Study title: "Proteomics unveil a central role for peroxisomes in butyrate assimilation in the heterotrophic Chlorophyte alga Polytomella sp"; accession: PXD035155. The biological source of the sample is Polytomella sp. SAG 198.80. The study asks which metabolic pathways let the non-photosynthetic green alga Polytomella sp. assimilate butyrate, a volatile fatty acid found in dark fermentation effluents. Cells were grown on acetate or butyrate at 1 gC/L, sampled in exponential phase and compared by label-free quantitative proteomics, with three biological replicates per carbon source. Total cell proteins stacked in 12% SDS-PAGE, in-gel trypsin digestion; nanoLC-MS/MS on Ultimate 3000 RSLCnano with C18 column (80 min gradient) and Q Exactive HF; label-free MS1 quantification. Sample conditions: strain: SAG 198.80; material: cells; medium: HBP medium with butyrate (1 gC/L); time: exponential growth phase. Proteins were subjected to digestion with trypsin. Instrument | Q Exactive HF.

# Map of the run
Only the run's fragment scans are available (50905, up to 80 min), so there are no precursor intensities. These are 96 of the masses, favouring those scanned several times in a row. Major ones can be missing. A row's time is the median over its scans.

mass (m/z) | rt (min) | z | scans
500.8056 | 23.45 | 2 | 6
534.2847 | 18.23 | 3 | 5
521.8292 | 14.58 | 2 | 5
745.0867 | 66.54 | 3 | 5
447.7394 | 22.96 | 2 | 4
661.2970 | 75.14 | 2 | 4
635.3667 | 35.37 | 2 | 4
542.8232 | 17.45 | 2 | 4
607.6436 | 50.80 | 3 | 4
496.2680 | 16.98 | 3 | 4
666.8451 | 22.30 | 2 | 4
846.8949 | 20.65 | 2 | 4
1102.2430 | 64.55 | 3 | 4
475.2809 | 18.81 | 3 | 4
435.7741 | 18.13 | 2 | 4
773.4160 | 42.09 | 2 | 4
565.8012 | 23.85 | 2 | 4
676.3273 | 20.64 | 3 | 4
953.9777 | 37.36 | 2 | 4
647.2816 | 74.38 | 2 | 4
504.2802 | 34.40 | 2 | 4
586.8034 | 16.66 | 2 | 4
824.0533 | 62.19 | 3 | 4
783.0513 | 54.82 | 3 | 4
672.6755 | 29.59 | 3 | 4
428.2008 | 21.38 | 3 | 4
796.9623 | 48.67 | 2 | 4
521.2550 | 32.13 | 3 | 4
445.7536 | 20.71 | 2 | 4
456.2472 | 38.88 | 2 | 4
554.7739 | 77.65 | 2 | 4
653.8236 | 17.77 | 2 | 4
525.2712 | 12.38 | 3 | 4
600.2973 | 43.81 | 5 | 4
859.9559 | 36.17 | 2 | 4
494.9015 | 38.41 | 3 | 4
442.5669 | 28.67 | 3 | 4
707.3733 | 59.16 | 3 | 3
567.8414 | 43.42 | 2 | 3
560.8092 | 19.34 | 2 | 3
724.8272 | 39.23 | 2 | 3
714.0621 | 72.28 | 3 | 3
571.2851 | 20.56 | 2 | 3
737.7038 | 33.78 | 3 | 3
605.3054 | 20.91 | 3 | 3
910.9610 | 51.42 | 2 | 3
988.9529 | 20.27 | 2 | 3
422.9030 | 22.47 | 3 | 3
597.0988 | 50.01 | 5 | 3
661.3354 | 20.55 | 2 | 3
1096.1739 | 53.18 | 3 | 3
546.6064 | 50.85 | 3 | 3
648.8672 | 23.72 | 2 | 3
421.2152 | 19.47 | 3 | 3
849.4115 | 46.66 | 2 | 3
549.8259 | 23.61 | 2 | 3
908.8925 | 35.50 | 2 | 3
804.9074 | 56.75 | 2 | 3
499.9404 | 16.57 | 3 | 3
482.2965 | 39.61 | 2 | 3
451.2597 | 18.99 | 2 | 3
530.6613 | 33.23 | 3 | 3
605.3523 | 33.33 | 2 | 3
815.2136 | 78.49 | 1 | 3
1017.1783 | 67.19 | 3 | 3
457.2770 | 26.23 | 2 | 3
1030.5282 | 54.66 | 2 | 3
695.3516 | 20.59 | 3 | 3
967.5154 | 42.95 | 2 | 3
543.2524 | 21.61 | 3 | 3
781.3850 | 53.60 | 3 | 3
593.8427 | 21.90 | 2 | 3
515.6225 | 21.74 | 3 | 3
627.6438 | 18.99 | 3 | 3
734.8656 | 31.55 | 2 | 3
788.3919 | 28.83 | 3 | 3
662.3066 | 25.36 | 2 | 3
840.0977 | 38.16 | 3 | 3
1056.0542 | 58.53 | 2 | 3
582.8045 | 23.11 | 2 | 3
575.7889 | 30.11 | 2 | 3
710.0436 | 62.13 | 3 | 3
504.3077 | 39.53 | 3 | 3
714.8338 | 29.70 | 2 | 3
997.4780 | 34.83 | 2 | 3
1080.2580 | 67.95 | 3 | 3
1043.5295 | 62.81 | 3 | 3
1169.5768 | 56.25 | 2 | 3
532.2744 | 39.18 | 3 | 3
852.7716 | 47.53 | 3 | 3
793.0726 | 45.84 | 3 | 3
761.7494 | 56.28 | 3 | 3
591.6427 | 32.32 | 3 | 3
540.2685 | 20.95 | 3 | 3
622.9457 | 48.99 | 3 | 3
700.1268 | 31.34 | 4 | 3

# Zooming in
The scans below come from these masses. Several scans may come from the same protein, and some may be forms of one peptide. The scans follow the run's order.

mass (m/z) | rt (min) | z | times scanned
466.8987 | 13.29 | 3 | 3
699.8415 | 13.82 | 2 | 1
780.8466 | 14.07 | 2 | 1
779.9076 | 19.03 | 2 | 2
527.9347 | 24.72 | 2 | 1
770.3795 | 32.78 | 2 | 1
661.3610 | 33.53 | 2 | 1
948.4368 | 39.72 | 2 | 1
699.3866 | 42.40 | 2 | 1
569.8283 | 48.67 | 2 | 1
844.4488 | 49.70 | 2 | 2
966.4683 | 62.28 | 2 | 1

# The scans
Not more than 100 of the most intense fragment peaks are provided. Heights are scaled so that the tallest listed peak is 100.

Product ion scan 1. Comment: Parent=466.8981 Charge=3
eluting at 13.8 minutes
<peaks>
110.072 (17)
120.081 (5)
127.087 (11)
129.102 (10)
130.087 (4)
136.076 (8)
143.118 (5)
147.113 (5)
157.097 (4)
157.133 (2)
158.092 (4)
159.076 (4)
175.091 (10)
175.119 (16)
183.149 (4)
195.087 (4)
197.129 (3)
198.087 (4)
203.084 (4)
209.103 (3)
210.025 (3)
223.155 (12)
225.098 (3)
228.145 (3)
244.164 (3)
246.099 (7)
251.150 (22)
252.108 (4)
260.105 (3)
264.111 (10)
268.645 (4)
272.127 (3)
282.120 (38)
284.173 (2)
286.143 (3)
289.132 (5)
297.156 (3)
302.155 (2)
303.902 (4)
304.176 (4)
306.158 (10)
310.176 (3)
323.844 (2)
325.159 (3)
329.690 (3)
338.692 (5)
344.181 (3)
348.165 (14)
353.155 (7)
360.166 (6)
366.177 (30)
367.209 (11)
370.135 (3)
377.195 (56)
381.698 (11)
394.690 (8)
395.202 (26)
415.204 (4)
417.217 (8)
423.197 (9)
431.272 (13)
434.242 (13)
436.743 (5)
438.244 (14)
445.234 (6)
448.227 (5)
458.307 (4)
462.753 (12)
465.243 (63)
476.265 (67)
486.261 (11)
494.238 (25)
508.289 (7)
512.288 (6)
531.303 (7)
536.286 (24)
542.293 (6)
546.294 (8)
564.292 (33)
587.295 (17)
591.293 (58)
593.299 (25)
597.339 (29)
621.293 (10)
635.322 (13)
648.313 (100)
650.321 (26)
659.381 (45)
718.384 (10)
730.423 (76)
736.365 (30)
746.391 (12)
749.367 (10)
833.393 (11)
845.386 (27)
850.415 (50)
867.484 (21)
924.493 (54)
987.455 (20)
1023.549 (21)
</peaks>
Interpreted peaks: 175.119 -> y1 | 306.158 -> y2 | 377.195 -> y3 | 476.265 -> y4 | 591.293 -> y5 | 648.313 -> y6 | 749.367 -> y7 | 251.150 -> b2 | 366.177 -> b3 | 465.243 -> b4 | 536.286 -> b5 | 268.645 -> b5 2+ | 593.299 -> b6 | 297.156 -> b6 2+ | 650.321 -> b7 | 158.092 -> y1-NH3 | 289.132 -> y2-NH3 | 360.166 -> y3-NH3 | 394.690 -> y8-H2O 2+ | 845.386 -> y9-H2O | 423.197 -> y9-H2O 2+ | 348.165 -> b3-H2O | 223.155 -> a2 | 508.289 -> a5 | 159.076 -> int(GT) | 175.091 -> int(AM-CO) | 203.084 -> int(AM) | 302.155 -> int(VAM) | 110.072 -> imm. H
Best match: HLDVAGGTGDVAMR
Confidence: 0.99
From: 2-methoxy-6-polyprenyl-1,4-benzoquinol methylase, mitochondrial (COQ5, A0A7S0VRP3, Polytomella parva)

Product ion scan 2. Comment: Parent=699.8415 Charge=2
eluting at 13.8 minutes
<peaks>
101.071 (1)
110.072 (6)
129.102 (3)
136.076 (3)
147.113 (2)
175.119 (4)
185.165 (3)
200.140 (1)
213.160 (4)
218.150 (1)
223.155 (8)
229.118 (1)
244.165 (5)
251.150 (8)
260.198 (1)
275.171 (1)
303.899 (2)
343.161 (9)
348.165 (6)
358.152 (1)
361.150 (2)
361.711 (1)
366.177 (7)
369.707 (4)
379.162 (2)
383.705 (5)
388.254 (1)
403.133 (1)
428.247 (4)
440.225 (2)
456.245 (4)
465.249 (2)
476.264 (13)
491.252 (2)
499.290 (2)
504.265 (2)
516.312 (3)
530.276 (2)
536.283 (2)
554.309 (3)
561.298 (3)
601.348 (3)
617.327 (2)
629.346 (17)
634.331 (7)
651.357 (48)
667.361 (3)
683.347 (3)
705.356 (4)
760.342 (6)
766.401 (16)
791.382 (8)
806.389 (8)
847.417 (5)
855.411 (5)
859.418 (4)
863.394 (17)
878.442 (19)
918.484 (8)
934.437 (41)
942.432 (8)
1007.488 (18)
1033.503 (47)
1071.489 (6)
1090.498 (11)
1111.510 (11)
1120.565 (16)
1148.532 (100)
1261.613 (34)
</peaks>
Same neutral mass as scan 1, at another charge and at about the same time. Shared peaks include scan 1's b2, b3, b4, b5, y1 and y4.
Interpreted peaks: 175.119 -> y1 | 476.264 -> y4 | 806.389 -> y8 | 863.394 -> y9 | 934.437 -> y10 | 1033.503 -> y11 | 1148.532 -> y12 | 1261.613 -> y13 | 251.150 -> b2 | 366.177 -> b3 | 465.249 -> b4 | 536.283 -> b5 | 348.165 -> b3-H2O | 223.155 -> a2 | 229.118 -> int(LD) | 343.161 -> int(DVAG) | 110.072 -> imm. H
Best match: HLDVAGGTGDVAMR
Confidence: 0.99
From: 2-methoxy-6-polyprenyl-1,4-benzoquinol methylase, mitochondrial (COQ5, A0A7S0VRP3, Polytomella parva)

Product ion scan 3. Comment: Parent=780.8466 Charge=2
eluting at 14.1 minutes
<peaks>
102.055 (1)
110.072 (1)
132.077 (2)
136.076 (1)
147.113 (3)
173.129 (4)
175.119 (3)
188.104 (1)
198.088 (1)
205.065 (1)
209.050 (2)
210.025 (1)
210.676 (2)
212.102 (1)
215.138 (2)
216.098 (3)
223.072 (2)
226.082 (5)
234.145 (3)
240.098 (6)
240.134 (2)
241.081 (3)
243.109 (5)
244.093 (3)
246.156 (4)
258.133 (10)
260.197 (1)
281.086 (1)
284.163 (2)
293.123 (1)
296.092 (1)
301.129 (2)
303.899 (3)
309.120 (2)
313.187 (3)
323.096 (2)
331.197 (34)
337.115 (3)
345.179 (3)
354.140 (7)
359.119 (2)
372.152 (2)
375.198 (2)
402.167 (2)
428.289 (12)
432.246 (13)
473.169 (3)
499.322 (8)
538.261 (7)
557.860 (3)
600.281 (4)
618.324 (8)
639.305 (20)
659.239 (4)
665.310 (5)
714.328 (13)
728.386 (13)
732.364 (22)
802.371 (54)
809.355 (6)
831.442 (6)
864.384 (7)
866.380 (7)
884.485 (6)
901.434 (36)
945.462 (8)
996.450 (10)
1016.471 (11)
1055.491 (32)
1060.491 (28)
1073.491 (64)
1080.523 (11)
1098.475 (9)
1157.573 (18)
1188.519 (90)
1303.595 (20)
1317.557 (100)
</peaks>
Interpreted peaks: 147.113 -> y1 | 234.145 -> y2 | 331.197 -> y3 | 432.246 -> y4 | 618.324 -> y5 | 732.364 -> y6 | 831.442 -> y7 | 945.462 -> y8 | 1060.491 -> y9 | 1303.595 -> y11 | 372.152 -> b3 | 313.187 -> y3-H2O | 240.098 -> b2-H2O | 241.081 -> b2-NH3 | 354.140 -> b3-H2O | 102.055 -> a1 | 359.119 -> int(NED)
Best match: EQNEDNVNWTPSK
Confidence: 0.99
From: Deoxyhypusine synthase (PPAR00522_LOCUS16454, A0A7S0VGR4, Polytomella parva)

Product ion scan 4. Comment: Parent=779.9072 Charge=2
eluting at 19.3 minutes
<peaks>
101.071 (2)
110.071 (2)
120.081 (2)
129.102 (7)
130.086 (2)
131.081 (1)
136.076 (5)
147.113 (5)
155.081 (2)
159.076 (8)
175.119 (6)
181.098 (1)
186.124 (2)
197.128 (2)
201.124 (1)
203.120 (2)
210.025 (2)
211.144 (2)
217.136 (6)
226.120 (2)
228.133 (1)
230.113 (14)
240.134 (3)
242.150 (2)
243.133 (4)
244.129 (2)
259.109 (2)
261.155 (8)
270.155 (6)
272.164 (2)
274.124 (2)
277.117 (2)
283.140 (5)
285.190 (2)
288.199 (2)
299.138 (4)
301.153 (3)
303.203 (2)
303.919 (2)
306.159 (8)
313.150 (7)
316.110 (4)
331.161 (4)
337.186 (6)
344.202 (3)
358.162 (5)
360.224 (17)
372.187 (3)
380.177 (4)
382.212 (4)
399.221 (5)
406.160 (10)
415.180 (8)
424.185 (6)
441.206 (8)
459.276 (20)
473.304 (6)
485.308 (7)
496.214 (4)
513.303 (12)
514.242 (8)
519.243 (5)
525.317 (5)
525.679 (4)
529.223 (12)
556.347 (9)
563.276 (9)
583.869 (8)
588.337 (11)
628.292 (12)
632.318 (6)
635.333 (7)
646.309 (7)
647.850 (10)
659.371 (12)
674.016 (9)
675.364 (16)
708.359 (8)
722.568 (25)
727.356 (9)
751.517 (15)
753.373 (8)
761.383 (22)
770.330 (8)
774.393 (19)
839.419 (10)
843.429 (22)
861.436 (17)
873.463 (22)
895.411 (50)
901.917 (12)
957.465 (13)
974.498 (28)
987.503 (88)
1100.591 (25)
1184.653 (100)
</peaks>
Interpreted peaks: 147.113 -> y1 | 261.155 -> y2 | 360.224 -> y3 | 588.337 -> y5 | 659.371 -> y6 | 774.393 -> y7 | 873.463 -> y8 | 987.503 -> y9 | 1100.591 -> y10 | 159.076 -> b2 | 230.113 -> b3 | 331.161 -> b4 | 129.102 -> y1-H2O | 130.086 -> y1-NH3 | 244.129 -> y2-NH3 | 313.150 -> b4-H2O | 441.206 -> b5-H2O | 131.081 -> a2 | 372.187 -> int(AATQ) | 399.221 -> int(AEVV) | 415.180 -> int(VDAE) | 101.071 -> imm. Q
Best match: SAATQINVDAEVVNK
Confidence: 0.99
From: Uncharacterized protein (PPAR00522_LOCUS3535, A0A7S0URC0, Polytomella parva)

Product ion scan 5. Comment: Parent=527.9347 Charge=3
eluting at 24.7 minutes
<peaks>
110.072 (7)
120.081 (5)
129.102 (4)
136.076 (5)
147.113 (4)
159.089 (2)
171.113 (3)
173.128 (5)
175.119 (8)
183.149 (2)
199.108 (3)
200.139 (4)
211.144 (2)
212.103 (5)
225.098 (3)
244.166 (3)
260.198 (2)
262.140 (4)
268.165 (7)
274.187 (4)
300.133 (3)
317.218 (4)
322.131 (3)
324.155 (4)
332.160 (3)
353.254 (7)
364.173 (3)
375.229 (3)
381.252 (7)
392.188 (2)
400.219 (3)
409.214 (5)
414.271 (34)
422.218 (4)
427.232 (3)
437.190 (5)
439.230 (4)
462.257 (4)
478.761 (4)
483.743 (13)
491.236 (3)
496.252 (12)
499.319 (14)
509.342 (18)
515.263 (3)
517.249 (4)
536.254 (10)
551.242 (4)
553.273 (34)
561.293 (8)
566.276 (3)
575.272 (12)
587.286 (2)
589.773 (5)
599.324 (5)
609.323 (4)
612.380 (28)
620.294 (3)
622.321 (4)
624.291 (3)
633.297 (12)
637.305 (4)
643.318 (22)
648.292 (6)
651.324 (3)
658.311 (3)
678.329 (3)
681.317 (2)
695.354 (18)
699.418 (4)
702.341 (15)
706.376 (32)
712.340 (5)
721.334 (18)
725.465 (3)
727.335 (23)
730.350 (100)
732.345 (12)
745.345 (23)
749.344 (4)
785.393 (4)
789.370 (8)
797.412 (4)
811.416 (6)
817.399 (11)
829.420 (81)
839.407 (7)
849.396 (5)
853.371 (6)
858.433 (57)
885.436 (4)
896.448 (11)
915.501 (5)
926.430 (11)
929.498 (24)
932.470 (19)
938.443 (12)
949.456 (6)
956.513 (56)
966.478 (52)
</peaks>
Interpreted peaks: 147.113 -> y1 | 262.140 -> y2 | 462.257 -> y4 | 609.323 -> y5 | 706.376 -> y6 | 932.470 -> y8 | 515.263 -> y9 2+ | 225.098 -> b2 | 439.230 -> b4 | 553.273 -> b5 | 129.102 -> y1-H2O | 633.297 -> b6-NH3 | 730.350 -> b7-NH3 | 324.155 -> int(PPE) | 332.160 -> int(PFS) | 110.072 -> imm. H | 120.081 -> imm. F
Best match: HSTLNPPEPFSIDK
Confidence: 0.99
From: Uncharacterized protein (PPAR00522_LOCUS14434, A0A7S0YJM7, Polytomella parva)

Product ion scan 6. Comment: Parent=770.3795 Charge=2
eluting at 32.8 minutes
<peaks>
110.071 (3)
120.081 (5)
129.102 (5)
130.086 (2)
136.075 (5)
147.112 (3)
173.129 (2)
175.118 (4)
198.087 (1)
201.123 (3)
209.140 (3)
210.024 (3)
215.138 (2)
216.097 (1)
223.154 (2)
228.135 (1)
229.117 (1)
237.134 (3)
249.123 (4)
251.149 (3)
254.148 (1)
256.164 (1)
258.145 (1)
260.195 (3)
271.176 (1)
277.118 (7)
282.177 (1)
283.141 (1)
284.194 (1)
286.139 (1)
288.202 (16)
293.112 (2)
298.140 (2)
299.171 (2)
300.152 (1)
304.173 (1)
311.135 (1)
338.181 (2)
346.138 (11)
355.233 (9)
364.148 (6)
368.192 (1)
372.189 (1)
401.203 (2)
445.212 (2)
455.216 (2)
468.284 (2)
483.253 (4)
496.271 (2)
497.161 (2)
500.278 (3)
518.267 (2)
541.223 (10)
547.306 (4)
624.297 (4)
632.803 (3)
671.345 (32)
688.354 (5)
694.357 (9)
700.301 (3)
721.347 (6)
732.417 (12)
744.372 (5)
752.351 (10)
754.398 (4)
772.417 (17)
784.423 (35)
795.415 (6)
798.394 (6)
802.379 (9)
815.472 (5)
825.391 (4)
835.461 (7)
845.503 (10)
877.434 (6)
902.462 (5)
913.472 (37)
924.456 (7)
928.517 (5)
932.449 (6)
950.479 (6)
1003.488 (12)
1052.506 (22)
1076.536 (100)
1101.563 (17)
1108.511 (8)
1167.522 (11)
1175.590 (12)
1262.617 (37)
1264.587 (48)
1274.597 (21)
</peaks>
Interpreted peaks: 175.118 -> y1 | 288.202 -> y2 | 500.278 -> y4 | 671.345 -> y6 | 784.423 -> y7 | 913.472 -> y8 | 1076.536 -> y9 | 1175.590 -> y10 | 1262.617 -> y11 | 277.118 -> b2 | 364.148 -> b3 | 271.176 -> y2-NH3 | 483.253 -> y4-NH3 | 346.138 -> b3-H2O | 445.212 -> b4-H2O | 249.123 -> a2 | 201.123 -> int(DL-CO) | 229.117 -> int(DL) | 293.112 -> int(YE) | 300.152 -> int(EIG) | 120.081 -> imm. F | 136.075 -> imm. Y
Best match: FESVYEIGNPDLR picked at isotope +1
Confidence: 0.90

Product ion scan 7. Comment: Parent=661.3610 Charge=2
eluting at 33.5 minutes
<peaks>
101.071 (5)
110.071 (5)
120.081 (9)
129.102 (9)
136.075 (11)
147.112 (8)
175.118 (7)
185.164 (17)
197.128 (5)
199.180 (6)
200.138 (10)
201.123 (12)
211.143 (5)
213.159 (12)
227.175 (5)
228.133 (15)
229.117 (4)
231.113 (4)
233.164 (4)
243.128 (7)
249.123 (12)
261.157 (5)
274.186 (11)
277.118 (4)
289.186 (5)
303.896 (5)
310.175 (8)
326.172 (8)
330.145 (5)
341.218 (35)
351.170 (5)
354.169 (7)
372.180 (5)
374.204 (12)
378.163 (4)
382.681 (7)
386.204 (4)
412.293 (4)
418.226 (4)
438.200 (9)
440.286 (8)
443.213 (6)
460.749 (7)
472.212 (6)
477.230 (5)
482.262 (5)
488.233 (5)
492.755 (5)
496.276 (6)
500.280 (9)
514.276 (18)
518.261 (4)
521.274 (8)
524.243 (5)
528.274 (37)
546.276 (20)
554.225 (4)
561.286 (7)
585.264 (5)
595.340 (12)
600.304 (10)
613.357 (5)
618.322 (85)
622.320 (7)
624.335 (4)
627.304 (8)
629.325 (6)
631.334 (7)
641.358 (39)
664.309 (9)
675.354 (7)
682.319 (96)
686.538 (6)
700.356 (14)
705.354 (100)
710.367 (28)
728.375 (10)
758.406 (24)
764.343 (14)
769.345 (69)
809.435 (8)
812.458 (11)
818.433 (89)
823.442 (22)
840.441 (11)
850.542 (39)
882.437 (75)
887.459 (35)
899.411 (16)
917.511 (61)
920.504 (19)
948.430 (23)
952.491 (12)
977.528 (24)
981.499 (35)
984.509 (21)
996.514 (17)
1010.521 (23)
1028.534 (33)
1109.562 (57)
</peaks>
Interpreted peaks: 147.112 -> y1 | 351.170 -> y3 | 438.200 -> y4 | 585.264 -> y5 | 682.319 -> y6 | 769.345 -> y7 | 882.437 -> y8 | 981.499 -> y9 | 1109.562 -> y10 | 213.159 -> b2 | 341.218 -> b3 | 440.286 -> b4 | 129.102 -> y1-H2O | 277.118 -> y2-NH3 | 374.204 -> y4-CH4SO | 521.274 -> y5-CH4SO | 618.322 -> y6-CH4SO | 664.309 -> y6-H2O | 705.354 -> y7-CH4SO | 818.433 -> y8-CH4SO | 917.511 -> y9-CH4SO | 546.276 -> y10-H2O 2+ | 185.164 -> a2 | 412.293 -> a4 | 101.071 -> imm. Q | 120.081 -> imm. F
Best match: LVQVLSPFSGM[+15.9949]K
Confidence: 0.99
From: 2-methoxy-6-polyprenyl-1,4-benzoquinol methylase, mitochondrial (COQ5, A0A7S0VRP3, Polytomella parva)

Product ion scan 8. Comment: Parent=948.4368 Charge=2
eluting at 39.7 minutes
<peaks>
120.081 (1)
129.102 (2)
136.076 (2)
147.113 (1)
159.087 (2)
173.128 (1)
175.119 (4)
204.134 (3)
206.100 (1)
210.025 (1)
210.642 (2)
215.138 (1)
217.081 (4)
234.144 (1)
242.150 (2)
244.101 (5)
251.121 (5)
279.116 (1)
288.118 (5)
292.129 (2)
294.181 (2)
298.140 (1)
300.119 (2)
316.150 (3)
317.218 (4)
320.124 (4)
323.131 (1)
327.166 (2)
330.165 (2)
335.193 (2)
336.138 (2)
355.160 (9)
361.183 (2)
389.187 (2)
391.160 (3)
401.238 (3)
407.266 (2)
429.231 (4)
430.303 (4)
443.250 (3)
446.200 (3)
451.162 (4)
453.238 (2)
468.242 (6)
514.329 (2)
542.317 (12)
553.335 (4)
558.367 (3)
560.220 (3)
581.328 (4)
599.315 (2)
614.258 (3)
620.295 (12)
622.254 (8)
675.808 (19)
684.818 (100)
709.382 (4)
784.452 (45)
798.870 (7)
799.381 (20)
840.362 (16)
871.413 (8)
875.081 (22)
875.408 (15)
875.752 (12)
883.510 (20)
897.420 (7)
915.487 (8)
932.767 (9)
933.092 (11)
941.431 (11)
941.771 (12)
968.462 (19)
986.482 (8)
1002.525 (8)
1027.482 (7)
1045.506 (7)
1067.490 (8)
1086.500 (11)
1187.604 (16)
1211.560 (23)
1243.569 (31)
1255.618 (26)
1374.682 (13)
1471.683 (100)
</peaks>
Interpreted peaks: 147.113 -> y1 | 204.134 -> y2 | 317.218 -> y3 | 430.303 -> y4 | 558.367 -> y5 | 784.452 -> y7 | 915.487 -> y8 | 1002.525 -> y9 | 1187.604 -> y12 | 279.116 -> b2 | 336.138 -> b3 | 451.162 -> b4 | 129.102 -> y1-H2O | 251.121 -> a2 | 120.081 -> imm. F
Best match: MFGDAGEGGASMPEQLLGK picked at isotope +1
Confidence: 0.90
From: ArsA/GET3 Anion-transporting ATPase-like domain-containing protein (PPAR00522_LOCUS7764, A0A7S0UTW4, Polytomella parva)

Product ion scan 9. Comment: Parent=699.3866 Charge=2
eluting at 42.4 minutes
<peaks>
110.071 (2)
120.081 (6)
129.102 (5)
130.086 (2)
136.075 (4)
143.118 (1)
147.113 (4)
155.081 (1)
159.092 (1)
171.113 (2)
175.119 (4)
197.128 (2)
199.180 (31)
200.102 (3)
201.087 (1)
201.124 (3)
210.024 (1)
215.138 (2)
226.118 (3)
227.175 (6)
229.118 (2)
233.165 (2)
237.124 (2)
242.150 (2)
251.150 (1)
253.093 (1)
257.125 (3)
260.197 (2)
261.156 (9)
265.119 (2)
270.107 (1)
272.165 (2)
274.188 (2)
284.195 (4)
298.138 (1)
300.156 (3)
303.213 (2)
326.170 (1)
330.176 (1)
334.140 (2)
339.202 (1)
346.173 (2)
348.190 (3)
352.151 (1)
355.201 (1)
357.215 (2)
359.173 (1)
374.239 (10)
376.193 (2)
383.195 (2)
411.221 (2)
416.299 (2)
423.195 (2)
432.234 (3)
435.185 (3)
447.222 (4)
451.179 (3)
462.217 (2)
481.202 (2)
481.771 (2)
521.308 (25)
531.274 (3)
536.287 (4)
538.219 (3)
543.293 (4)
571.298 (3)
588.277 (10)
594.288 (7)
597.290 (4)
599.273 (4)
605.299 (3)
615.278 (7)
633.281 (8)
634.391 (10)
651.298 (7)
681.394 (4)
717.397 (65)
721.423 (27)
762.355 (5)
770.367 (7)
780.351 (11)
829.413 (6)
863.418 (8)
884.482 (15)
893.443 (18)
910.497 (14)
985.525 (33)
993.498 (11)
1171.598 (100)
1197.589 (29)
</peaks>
Interpreted peaks: 147.113 -> y1 | 261.156 -> y2 | 374.239 -> y3 | 521.308 -> y4 | 634.391 -> y5 | 721.423 -> y6 | 884.482 -> y7 | 985.525 -> y8 | 1171.598 -> y10 | 227.175 -> b2 | 284.195 -> b3 | 129.102 -> y1-H2O | 130.086 -> y1-NH3 | 357.215 -> y3-NH3 | 199.180 -> a2 | 143.118 -> int(IG-CO) | 171.113 -> int(IG) | 201.124 -> int(SL) | 237.124 -> int(TY-CO) | 265.119 -> int(TY) | 300.156 -> int(IGE) | 334.140 -> int(TYS-H2O) | 348.190 -> int(SLF) | 352.151 -> int(TYS) | 451.179 -> int(GETY) | 120.081 -> imm. F | 136.075 -> imm. Y
Best match: LIGETYSLFLNK
Confidence: 0.99
From: Uncharacterized protein (PPAR00522_LOCUS3535, A0A7S0URC0, Polytomella parva)

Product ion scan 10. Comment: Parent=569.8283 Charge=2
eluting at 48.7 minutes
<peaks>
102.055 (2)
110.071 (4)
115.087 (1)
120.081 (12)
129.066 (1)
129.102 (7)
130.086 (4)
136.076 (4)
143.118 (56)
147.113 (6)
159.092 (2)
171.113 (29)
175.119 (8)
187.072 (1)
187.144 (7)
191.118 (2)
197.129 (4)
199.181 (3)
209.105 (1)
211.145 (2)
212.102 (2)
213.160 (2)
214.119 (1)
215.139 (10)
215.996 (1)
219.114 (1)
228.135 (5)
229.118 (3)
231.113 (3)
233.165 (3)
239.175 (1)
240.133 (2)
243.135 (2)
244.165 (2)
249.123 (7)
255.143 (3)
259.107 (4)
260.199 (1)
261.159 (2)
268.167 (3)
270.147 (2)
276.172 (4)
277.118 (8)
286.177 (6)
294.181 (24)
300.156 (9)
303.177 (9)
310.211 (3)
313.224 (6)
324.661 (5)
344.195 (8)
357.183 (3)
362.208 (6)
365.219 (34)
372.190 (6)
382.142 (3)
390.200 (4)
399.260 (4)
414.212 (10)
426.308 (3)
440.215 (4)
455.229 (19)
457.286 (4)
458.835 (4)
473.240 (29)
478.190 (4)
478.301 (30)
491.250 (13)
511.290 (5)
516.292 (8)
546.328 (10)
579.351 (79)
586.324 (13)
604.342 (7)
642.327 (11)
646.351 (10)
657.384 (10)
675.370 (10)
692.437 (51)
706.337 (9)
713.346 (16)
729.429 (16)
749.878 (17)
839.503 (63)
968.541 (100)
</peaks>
Interpreted peaks: 147.113 -> y1 | 294.181 -> y2 | 365.219 -> y3 | 478.301 -> y4 | 579.351 -> y5 | 692.437 -> y6 | 839.503 -> y7 | 968.541 -> y8 | 171.113 -> b2 | 300.156 -> b3 | 129.102 -> y1-H2O | 130.086 -> y1-NH3 | 276.172 -> y2-H2O | 143.118 -> a2 | 187.144 -> int(IT-CO) | 191.118 -> int(AF-CO) | 197.129 -> int(IT-H2O) | 215.139 -> int(IT) | 219.114 -> int(AF) | 229.118 -> int(VE) | 233.165 -> int(FI-CO) | 249.123 -> int(EF-CO) | 259.107 -> int(EF-H2O) | 261.159 -> int(FI) | 268.167 -> int(TLA-H2O) | 277.118 -> int(EF) | 286.177 -> int(TLA) | 344.195 -> int(FIT-H2O) | 362.208 -> int(FIT) | 372.190 -> int(EFI-H2O) | 390.200 -> int(EFI) | 399.260 -> int(ITLA) | 491.250 -> int(EFIT) | 102.055 -> imm. E | 120.081 -> imm. F
Best match: AVEFITLAFK
Confidence: 0.99
From: Uncharacterized protein (PPAR00522_LOCUS14434, A0A7S0YJM7, Polytomella parva)

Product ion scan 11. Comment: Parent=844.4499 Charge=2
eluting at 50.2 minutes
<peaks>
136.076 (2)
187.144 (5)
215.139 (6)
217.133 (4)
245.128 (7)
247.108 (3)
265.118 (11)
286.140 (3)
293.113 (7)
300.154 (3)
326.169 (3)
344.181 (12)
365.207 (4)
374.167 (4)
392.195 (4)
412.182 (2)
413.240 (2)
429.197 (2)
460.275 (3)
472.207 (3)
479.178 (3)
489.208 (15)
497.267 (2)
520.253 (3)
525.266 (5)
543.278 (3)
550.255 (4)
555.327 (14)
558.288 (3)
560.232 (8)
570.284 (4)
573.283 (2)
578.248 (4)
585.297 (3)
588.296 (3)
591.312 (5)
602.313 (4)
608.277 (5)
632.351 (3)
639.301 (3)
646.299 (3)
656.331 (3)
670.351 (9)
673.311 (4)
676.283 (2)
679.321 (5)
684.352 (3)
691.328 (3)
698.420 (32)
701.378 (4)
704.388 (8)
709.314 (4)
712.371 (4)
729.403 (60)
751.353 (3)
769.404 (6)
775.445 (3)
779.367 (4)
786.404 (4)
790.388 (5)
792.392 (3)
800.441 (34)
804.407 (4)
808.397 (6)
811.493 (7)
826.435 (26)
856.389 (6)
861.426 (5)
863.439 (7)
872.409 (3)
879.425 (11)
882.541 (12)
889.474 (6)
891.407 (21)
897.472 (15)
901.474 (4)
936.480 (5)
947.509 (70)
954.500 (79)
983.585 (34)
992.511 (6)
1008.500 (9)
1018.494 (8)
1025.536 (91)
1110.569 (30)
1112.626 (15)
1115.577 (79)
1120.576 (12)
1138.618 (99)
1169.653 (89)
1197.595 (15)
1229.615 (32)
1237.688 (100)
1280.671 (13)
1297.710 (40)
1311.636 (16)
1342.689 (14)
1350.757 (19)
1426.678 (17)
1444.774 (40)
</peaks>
Interpreted peaks: no assignments
Best match: not identified

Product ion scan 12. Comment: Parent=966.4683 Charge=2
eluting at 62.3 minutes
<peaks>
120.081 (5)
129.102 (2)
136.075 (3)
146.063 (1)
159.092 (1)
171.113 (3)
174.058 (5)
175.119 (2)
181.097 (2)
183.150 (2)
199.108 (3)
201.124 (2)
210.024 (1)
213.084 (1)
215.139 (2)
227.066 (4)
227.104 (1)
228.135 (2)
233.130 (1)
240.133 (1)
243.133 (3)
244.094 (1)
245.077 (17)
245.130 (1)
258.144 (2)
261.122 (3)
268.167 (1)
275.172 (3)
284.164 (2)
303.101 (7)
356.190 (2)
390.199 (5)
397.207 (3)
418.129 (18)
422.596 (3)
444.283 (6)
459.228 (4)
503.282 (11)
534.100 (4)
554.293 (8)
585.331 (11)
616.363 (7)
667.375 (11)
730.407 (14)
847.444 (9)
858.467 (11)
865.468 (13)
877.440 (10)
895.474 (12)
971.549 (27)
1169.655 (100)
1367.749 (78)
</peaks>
Interpreted peaks: 275.172 -> y2 | 390.199 -> y3 | 503.282 -> y4 | 616.363 -> y5 | 730.407 -> y6 | 858.467 -> y7 | 971.549 -> y8 | 1169.655 -> y10 | 585.331 -> y10 2+ | 1367.749 -> y12 | 174.058 -> b1 | 303.101 -> b2 | 418.129 -> b3 | 129.102 -> y1-H2O | 258.144 -> y2-NH3 | 146.063 -> a1 | 171.113 -> int(PT-CO) | 181.097 -> int(PT-H2O) | 199.108 -> int(PT) | 215.139 -> int(TL) | 227.066 -> int(ED-H2O) | 228.135 -> int(NI) | 244.094 -> int(DQ) | 245.077 -> int(ED) | 245.130 -> int(FP) | 356.190 -> int(LQN) | 397.207 -> int(PTPT) | 554.293 -> int(PTLQN) | 667.375 -> int(PTLQNI) | 120.081 -> imm. F
Best match: [+42.0106]-MEDFPTPTLQNILDQK
Confidence: 0.99
From: ArsA/GET3 Anion-transporting ATPase-like domain-containing protein (PPAR00522_LOCUS7764, A0A7S0UTW4, Polytomella parva)

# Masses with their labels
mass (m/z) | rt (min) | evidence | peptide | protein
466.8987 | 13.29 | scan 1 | HLDVAGGTGDVAMR | COQ5
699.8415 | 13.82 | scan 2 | HLDVAGGTGDVAMR | COQ5
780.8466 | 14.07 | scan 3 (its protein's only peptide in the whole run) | EQNEDNVNWTPSK | Deoxyhypusine synthase (A0A7S0VGR4) (rests on one peptide)
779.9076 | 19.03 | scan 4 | SAATQINVDAEVVNK | Uncharacterized protein (A0A7S0URC0)
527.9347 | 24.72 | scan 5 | HSTLNPPEPFSIDK | Uncharacterized protein (A0A7S0YJM7)
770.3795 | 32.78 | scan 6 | FESVYEIGNPDLR picked at isotope +1 | -
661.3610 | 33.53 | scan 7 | LVQVLSPFSGM[+15.9949]K | COQ5
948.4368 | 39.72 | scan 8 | MFGDAGEGGASMPEQLLGK picked at isotope +1 | ArsA/GET3 Anion-transporting ATPase-like domain-containing protein (A0A7S0UTW4)
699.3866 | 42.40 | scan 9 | LIGETYSLFLNK | Uncharacterized protein (A0A7S0URC0)
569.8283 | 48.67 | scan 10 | AVEFITLAFK | Uncharacterized protein (A0A7S0YJM7)
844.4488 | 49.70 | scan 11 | unlabelled | -
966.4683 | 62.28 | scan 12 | [+42.0106]-MEDFPTPTLQNILDQK | ArsA/GET3 Anion-transporting ATPase-like domain-containing protein (A0A7S0UTW4)

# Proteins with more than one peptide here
- Scans 1, 2 and 7: 2 peptides of 2-methoxy-6-polyprenyl-1,4-benzoquinol methylase, mitochondrial (COQ5, A0A7S0VRP3, Polytomella parva). These scans cover residues 59-84 of its 275 residues.
- Scans 4 and 9: 2 peptides of Uncharacterized protein (PPAR00522_LOCUS3535, A0A7S0URC0, Polytomella parva). These scans cover residues 35-49 and 141-152 of its 318 residues.
- Scans 5 and 10: 2 peptides of Uncharacterized protein (PPAR00522_LOCUS14434, A0A7S0YJM7, Polytomella parva). These scans cover residues 28-51 of its 207 residues.
- Scans 8 and 12: 2 peptides of ArsA/GET3 Anion-transporting ATPase-like domain-containing protein (PPAR00522_LOCUS7764, A0A7S0UTW4, Polytomella parva). These scans cover residues 1-16 and 181-199 of its 353 residues.